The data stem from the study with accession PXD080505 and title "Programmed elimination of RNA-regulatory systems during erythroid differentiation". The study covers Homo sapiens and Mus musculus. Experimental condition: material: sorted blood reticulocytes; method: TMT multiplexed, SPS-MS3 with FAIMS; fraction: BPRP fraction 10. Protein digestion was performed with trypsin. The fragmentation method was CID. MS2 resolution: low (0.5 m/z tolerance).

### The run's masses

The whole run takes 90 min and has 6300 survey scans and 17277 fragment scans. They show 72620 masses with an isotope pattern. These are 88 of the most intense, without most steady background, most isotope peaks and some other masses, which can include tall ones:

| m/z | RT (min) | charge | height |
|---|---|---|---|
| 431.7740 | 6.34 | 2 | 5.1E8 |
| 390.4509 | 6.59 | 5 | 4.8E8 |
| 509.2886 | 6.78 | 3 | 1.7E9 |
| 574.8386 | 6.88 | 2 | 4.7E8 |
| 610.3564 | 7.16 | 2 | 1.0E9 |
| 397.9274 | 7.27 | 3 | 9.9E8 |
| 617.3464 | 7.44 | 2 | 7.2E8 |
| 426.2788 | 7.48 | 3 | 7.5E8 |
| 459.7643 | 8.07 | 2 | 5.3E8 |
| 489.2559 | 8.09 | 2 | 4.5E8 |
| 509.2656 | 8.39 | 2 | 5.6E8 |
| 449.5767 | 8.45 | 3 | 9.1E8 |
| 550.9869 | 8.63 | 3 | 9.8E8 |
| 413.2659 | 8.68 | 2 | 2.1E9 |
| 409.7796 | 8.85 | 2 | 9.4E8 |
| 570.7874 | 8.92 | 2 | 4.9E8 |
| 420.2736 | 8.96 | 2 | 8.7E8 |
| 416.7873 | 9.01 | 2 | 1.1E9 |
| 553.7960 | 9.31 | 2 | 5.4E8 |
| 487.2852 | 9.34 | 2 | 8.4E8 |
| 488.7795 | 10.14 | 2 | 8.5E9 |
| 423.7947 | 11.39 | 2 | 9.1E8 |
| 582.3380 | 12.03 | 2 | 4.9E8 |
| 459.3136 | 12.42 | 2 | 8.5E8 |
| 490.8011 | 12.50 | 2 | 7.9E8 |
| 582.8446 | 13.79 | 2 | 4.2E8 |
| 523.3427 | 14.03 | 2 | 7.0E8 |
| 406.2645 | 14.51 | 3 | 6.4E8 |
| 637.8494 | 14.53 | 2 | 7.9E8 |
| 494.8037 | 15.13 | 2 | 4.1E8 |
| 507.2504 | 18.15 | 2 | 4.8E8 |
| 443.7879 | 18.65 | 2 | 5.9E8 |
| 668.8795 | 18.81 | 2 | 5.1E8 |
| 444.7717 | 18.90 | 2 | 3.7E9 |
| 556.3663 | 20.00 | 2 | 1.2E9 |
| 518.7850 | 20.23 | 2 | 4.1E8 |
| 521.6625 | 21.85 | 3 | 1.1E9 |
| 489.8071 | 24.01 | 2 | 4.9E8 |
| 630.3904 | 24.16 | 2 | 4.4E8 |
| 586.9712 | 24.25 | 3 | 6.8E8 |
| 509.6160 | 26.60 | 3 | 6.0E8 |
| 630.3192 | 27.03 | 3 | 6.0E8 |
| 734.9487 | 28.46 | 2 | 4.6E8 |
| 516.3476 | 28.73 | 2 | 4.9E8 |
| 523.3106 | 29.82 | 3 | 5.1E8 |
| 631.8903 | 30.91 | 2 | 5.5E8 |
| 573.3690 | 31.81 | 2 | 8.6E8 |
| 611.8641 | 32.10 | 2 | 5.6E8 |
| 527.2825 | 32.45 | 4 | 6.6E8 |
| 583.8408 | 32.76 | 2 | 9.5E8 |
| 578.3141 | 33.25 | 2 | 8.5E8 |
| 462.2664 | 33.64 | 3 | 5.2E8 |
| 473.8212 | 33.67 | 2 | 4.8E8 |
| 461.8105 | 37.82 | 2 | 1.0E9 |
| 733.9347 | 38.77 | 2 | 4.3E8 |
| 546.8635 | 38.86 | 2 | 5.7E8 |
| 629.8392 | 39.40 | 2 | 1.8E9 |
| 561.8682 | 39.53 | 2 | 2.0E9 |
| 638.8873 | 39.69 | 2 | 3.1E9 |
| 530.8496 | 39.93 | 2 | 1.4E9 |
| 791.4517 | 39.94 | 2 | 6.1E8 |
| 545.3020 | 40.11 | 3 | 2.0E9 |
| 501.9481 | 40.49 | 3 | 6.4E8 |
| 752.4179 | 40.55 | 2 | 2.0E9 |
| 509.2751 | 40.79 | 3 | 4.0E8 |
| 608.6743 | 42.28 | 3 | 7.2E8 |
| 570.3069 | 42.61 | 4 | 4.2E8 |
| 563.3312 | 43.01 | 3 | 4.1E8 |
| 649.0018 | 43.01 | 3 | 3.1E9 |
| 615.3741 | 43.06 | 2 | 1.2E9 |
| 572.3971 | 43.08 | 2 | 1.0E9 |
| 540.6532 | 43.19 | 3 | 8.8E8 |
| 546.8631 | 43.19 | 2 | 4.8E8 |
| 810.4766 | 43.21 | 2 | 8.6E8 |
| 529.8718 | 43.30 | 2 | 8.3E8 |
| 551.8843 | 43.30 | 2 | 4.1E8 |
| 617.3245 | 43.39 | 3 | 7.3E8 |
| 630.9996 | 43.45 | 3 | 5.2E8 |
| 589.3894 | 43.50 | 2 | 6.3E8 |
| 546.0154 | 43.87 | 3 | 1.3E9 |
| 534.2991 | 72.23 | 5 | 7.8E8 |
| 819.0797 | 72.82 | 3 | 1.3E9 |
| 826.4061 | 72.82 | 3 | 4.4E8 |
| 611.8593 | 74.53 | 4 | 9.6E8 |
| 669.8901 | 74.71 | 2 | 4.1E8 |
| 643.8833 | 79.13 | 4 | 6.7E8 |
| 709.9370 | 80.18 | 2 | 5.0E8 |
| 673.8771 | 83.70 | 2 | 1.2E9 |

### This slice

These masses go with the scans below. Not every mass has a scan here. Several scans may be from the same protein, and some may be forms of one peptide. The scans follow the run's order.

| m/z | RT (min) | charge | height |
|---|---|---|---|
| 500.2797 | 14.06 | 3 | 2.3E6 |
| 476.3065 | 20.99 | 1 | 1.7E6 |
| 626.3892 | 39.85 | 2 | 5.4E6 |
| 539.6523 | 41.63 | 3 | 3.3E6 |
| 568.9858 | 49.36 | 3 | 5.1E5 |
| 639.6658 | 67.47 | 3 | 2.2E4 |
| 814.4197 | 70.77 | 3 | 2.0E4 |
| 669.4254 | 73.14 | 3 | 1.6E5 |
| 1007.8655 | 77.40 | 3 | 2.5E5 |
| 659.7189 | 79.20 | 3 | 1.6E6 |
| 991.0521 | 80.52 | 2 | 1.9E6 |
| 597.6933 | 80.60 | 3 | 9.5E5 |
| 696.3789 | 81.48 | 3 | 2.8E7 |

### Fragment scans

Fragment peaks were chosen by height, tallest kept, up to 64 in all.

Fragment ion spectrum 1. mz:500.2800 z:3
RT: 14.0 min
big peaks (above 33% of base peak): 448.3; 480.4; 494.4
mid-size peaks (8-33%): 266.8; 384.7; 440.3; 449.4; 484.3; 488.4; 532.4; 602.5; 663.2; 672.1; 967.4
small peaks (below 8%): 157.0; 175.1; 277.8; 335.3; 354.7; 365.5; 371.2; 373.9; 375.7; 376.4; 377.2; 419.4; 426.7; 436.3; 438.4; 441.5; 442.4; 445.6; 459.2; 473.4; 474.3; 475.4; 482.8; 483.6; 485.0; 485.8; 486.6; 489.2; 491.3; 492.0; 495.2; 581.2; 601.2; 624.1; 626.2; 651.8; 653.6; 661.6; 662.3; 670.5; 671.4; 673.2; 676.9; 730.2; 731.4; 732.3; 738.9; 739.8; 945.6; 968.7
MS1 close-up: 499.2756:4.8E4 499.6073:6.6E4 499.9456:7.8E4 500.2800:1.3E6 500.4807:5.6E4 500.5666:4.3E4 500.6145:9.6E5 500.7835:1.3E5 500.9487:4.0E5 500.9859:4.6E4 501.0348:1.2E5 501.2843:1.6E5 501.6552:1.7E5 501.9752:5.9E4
Proposed sequence: not identified

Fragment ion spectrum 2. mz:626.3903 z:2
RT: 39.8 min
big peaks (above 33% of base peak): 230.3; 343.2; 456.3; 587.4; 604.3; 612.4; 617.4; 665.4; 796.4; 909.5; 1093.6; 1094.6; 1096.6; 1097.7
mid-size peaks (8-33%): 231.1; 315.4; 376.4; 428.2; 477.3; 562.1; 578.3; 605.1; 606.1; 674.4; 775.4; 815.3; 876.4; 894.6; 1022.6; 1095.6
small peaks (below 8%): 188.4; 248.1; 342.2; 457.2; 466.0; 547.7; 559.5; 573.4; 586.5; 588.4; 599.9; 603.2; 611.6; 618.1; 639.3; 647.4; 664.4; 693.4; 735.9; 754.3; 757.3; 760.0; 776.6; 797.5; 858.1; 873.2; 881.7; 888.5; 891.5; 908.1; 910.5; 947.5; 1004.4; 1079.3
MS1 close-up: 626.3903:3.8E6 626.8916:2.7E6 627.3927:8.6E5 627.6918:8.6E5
Proposed sequence: [TMT6plex]-LLMSTTK[TMT6plex] - 99%
Peak labels:
mz,ion
376.4,y1
477.3,y2
578.3,y3
665.4,y4
796.4,y5
909.5,y6
343.2,b1
456.3,b2
587.4,b3
674.4,b4
775.4,b5
876.4,b6
647.4,y4-18
891.5,y6-18
315.4,a1
428.2,a2
559.5,a3
617.4,p-18(2+)
457.2,b2 iso1
588.4,b3 iso1
776.6,b5 iso1
797.5,y5 iso1
910.5,y6 iso1

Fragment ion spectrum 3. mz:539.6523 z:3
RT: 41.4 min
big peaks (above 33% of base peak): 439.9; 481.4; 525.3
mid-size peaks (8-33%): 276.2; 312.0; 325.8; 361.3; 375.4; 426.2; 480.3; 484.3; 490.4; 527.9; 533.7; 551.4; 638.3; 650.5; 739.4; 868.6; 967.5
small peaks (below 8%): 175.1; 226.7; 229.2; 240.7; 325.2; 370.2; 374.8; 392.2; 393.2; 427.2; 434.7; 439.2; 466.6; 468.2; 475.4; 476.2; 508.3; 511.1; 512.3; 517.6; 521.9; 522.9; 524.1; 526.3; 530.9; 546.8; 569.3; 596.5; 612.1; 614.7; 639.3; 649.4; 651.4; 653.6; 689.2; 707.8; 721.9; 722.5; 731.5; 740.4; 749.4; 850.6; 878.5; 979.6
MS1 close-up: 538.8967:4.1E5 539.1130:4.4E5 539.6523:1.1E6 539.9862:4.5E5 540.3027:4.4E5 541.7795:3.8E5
Proposed sequence: [TMT6plex]-LHAVVETLVNHR - 99%
Peak labels:
mz,ion
175.1,y1
312.0,y2
426.2,y3
525.3,y4
638.3,y5
739.4,y6
370.2,y6(2+)
868.6,y7
434.7,y7(2+)
967.5,y8
484.3,y8(2+)
569.3,y10(2+)
480.3,b2
551.4,b3
276.2,b3(2+)
650.5,b4
325.8,b4(2+)
749.4,b5
375.4,b5(2+)
878.5,b6
439.9,b6(2+)
979.6,b7
490.4,b7(2+)
546.8,b8(2+)
596.5,b9(2+)
721.9,b11(2+)
361.3,y6-18(2+)
731.5,b5-18
481.4,b7-18(2+)
427.2,y3 iso1
526.3,y4 iso1
639.3,y5 iso1
651.4,b4 iso1
740.4,y6 iso1

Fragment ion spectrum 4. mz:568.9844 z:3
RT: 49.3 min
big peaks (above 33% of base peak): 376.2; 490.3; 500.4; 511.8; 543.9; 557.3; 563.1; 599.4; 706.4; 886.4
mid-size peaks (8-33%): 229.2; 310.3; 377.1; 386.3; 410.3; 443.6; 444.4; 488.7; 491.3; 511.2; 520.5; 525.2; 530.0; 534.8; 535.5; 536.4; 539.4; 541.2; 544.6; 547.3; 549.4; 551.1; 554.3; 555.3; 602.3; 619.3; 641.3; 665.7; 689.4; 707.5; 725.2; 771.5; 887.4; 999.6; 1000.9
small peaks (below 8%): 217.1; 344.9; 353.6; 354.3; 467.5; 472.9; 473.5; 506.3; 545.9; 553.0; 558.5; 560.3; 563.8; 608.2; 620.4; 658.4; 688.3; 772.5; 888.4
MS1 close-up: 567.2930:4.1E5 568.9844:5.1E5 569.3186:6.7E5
Proposed sequence: [TMT6plex]-DLEALDLSENK[TMT6plex] - 99%
Peak labels:
mz,ion
376.2,y1
490.3,y2
619.3,y3
310.3,y3(2+)
706.4,y4
353.6,y4(2+)
410.3,y5(2+)
658.4,b4
771.5,b5
386.3,b5(2+)
886.4,b6
443.6,b6(2+)
999.6,b7
500.4,b7(2+)
543.9,b8(2+)
608.2,b9(2+)
602.3,y3-17
688.3,y4-18
534.8,b8-18(2+)
599.4,b9-18(2+)
563.1,p-18(3+)
377.1,y1 iso1
491.3,y2 iso1
620.4,y3 iso1
707.5,y4 iso1
772.5,b5 iso1
887.4,b6 iso1

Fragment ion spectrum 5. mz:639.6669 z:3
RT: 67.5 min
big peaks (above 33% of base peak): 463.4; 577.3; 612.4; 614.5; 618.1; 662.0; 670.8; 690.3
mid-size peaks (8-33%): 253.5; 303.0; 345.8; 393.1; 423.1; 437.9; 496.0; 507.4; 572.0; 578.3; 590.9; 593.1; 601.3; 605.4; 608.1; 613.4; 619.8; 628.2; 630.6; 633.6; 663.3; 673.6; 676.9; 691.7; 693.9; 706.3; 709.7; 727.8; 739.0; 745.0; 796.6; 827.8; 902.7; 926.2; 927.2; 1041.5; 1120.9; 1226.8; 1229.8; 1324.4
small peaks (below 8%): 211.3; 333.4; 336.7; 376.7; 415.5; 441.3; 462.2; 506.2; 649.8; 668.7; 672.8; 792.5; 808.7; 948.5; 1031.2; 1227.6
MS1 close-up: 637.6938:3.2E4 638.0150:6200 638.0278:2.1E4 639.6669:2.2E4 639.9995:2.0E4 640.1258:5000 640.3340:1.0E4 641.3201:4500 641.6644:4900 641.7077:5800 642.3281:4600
Proposed sequence: [TMT6plex]-YISDSMN[Deamidated]WLNSK[TMT6plex] - 75%
Peak labels:
mz,ion
577.3,y3
690.3,y4
345.8,y4(2+)
496.0,y6(2+)
1324.4,y9
663.3,y9(2+)
706.3,y10(2+)
393.1,b1
506.2,b2
593.1,b3
926.2,b6
1041.5,b7
614.5,b8(2+)
670.8,b9(2+)
727.8,b10(2+)
662.0,b9-18(2+)
463.4,y2 or b6(2+)
605.4,y8(2+) or b8-18(2+)
633.6,p-18(3+)
578.3,y3 iso1

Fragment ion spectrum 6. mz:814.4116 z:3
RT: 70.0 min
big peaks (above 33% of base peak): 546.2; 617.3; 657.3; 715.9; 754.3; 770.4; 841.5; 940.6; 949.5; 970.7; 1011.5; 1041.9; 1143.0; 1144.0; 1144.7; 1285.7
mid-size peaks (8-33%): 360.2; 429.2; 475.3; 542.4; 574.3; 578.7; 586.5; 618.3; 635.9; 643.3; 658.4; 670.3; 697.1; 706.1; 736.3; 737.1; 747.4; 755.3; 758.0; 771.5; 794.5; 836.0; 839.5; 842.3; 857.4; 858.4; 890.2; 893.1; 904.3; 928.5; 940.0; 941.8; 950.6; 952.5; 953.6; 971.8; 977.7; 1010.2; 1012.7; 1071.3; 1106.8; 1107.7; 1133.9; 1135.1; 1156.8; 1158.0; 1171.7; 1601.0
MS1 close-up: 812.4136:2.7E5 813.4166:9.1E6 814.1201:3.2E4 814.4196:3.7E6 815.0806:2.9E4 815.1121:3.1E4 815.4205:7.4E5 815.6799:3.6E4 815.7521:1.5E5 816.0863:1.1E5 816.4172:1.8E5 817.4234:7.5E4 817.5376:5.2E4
Proposed sequence: [TMT6plex]-ALQDISLWNC[Carbamidomethyl]AVSHAGEQGR - 99%
Peak labels:
mz,ion
360.2,y3
546.2,y5
617.3,y6
754.3,y7
841.5,y8
940.6,y9
1011.5,y10
1171.7,y11
586.5,y11(2+)
1285.7,y12
643.3,y12(2+)
893.1,y16(2+)
1071.3,y19(2+)
542.4,b3
657.3,b4
770.4,b5
857.4,b6
970.7,b7
1156.8,b8
715.9,b10(2+)
1601.0,b12
1041.9,b17(2+)
1133.9,b19(2+)
839.5,b6-18
952.5,b7-18
429.2,y12(3+) or b6(2+)
736.3,y13(2+) or y7-18
618.3,y6 iso1
658.4,b4 iso1
755.3,y7 iso1
771.5,b5 iso1
842.3,y8 iso1
858.4,b6 iso1
941.8,y9 iso1
971.8,b7 iso1

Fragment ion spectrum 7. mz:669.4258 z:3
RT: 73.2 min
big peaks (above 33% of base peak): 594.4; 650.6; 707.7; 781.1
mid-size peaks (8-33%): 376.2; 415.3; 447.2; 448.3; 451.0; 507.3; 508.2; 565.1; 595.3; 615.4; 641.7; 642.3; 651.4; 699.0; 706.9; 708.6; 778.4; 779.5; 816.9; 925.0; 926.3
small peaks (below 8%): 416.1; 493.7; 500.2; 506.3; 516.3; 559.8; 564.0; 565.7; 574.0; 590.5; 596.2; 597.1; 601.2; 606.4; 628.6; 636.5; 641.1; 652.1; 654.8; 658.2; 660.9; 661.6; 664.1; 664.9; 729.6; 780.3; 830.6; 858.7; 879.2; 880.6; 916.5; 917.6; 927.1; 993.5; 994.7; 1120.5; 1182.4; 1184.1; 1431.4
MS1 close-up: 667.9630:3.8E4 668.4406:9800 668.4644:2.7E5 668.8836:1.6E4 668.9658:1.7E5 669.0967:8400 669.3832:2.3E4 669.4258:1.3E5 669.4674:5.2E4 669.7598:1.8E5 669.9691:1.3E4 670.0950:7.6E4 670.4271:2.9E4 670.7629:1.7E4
Proposed sequence: [TMT6plex]-K[TMT6plex]ELALNTALFAK[TMT6plex] - 99%
Peak labels:
mz,ion
376.2,y1
447.2,y2
594.4,y3
778.4,y5
993.5,y7
415.3,b3(2+)
451.0,b4(2+)
507.3,b5(2+)
650.6,b8(2+)
706.9,b9(2+)
641.7,b8-18(2+) or b8-17(2+)

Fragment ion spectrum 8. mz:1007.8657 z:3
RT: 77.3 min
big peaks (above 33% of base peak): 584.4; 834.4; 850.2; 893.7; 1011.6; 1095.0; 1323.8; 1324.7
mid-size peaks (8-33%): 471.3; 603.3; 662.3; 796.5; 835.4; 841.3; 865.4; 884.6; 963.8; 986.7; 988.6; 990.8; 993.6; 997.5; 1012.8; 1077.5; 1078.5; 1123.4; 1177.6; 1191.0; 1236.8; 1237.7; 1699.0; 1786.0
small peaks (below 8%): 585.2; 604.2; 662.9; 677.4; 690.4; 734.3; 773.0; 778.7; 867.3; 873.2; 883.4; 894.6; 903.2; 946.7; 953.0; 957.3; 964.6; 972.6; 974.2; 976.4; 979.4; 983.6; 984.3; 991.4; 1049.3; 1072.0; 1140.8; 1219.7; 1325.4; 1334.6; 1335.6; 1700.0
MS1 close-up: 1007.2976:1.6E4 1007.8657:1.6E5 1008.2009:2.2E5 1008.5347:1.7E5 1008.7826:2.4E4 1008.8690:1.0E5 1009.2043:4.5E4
Proposed sequence: [TMT6plex]-IQIPDSQPQSPGPLGSLSGVGSSGGLSNR - 99%
Peak labels:
mz,ion
603.3,y6
690.4,y7
834.4,y9
990.8,y11
1077.5,y12
1334.6,y15
773.0,y17(2+)
1699.0,y19
850.2,y19(2+)
1786.0,y20
893.7,y20(2+)
471.3,b2
584.4,b3
796.5,b5
883.4,b6
1011.6,b7
1236.8,b9
873.2,b15(2+)
1095.0,b20(2+)
1123.4,b21(2+)
972.6,y11-18
884.6,y20-18(2+)
993.6,b7-18
983.6,a7
841.3,y19-18(2+) or y19-17(2+)
997.5,y22-17(2+) or y22-18(2+)
1323.8,b10 or b26(2+)
604.2,y6 iso1
835.4,y9 iso1
1078.5,y12 iso1
1237.7,b9 iso1
1335.6,y15 iso1
1700.0,y19 iso1

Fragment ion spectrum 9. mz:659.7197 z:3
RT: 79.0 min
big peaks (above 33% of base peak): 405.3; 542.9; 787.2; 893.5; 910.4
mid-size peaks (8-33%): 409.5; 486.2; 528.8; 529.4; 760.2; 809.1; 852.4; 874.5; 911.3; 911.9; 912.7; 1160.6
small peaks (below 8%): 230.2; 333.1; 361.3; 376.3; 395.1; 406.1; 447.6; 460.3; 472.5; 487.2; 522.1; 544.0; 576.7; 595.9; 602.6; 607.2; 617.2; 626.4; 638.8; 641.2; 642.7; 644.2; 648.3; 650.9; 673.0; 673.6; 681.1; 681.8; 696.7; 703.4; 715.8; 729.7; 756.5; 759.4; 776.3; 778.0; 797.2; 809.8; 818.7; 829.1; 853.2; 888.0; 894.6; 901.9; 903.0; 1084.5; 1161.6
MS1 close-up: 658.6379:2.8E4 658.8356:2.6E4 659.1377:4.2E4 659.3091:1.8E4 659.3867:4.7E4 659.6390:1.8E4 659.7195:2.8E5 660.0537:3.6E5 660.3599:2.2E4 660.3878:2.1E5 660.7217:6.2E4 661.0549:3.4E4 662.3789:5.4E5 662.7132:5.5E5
Proposed sequence: [TMT6plex]-MVK[TMT6plex]PGLPYLDMVR - 99%
Peak labels:
mz,ion
405.3,y3
893.5,y7
1160.6,y10
809.1,y12(2+)
361.3,b1
460.3,b2
409.5,b3(2+)
486.2,b5(2+)
542.9,b6(2+)
673.0,b8(2+)
729.7,b9(2+)
787.2,b10(2+)
852.4,b11(2+)
406.1,y3 iso1
894.6,y7 iso1
1161.6,y10 iso1

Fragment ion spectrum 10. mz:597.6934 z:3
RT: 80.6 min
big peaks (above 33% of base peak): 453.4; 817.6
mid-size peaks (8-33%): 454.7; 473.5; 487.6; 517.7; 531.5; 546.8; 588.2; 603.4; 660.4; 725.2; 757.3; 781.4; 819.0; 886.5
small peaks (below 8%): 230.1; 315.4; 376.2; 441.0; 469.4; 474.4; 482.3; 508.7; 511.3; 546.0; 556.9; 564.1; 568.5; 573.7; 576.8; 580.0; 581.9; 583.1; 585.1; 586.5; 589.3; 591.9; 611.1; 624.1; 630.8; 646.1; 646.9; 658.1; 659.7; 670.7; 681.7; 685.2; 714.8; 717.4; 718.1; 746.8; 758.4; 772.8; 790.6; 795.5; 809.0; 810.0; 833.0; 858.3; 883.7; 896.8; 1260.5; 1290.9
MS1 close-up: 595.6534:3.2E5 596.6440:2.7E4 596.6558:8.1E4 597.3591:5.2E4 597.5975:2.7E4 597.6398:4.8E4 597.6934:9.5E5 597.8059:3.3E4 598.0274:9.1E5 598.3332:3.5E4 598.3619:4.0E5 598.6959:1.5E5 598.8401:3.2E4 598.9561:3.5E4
Proposed sequence: [TMT6plex]-LTSPEEIALLPK[TMT6plex] + a sodium ion in place of a proton (+21.982 Da) (site open) - 90%
Peak labels:
mz,ion
376.2,y1
473.5,y2
586.5,y3
883.7,y6
517.7,y7(2+)
725.2,y11(2+)
531.5,b3
757.3,b5
511.3,b7(2+)
546.8,b8(2+)
603.4,b9(2+)
568.5,y3-18
315.4,a1
474.4,y2 iso1
758.4,b5 iso1

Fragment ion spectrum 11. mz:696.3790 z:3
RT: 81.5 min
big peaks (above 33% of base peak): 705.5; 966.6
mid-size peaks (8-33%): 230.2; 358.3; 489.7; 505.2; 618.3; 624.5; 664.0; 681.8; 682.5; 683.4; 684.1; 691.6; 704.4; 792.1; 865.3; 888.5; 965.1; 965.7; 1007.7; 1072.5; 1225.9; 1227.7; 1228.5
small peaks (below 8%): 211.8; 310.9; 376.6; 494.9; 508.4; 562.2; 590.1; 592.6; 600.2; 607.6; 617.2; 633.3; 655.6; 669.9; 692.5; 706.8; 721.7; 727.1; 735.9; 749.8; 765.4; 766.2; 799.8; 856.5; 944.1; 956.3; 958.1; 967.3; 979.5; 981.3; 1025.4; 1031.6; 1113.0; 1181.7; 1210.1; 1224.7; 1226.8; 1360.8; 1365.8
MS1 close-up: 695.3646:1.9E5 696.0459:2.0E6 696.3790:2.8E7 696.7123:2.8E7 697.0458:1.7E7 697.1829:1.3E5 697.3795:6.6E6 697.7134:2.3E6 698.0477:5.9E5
Proposed sequence: [TMT6plex]-QMTDPNVALTFLEK[TMT6plex] with a sodium ion in place of a proton (+21.982 Da); the site is not settled - 40%
Peak labels:
mz,ion
505.2,y2
618.3,y3
765.4,y4
979.5,y6
1360.8,y10
865.3,y13(2+)
792.1,b12(2+)
358.3,b1 or y1-18

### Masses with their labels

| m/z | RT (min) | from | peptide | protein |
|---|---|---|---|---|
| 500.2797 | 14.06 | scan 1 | no label | - |
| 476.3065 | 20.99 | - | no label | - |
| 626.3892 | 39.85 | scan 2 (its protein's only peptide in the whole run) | [TMT6plex]-LLMSTTK[TMT6plex] | Exosc5 (rests on one peptide) |
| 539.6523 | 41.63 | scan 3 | [TMT6plex]-LHAVVETLVNHR | Snx1 |
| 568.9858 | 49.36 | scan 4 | [TMT6plex]-DLEALDLSENK[TMT6plex] | Tbce |
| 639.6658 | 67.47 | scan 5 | [TMT6plex]-YISDSMN[Deamidated]WLNSK[TMT6plex] (uncertain) | Hspa4l, if the peptide is right |
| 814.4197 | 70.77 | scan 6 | [TMT6plex]-ALQDISLWNC[Carbamidomethyl]AVSHAGEQGR | Tbce |
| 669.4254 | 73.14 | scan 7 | [TMT6plex]-K[TMT6plex]ELALNTALFAK[TMT6plex] | Snx1 |
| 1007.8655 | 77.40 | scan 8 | [TMT6plex]-IQIPDSQPQSPGPLGSLSGVGSSGGLSNR | Wdr81 |
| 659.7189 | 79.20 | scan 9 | [TMT6plex]-MVK[TMT6plex]PGLPYLDMVR | Alad |
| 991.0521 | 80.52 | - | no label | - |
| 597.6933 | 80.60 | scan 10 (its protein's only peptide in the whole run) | [TMT6plex]-LTSPEEIALLPK[TMT6plex] with a sodium ion in place of a proton (+21.982 Da); the site is not settled | Mthfsl (rests on one peptide) |
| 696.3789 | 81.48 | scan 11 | [TMT6plex]-QMTDPNVALTFLEK[TMT6plex] + a sodium ion in place of a proton (+21.982 Da) (site open) (only a guess) | Psmd13, if the peptide is right |

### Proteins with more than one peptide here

- Scans 3 and 7: 2 peptides of Sorting nexin-1 (Snx1, Q9WV80). These scans cover residues 326-349 of its 522 residues.
- Scans 4 and 6: 2 peptides of Tubulin-specific chaperone E (Tbce, Q8CIV8). These scans cover residues 128-147 and 180-190 of its 524 residues.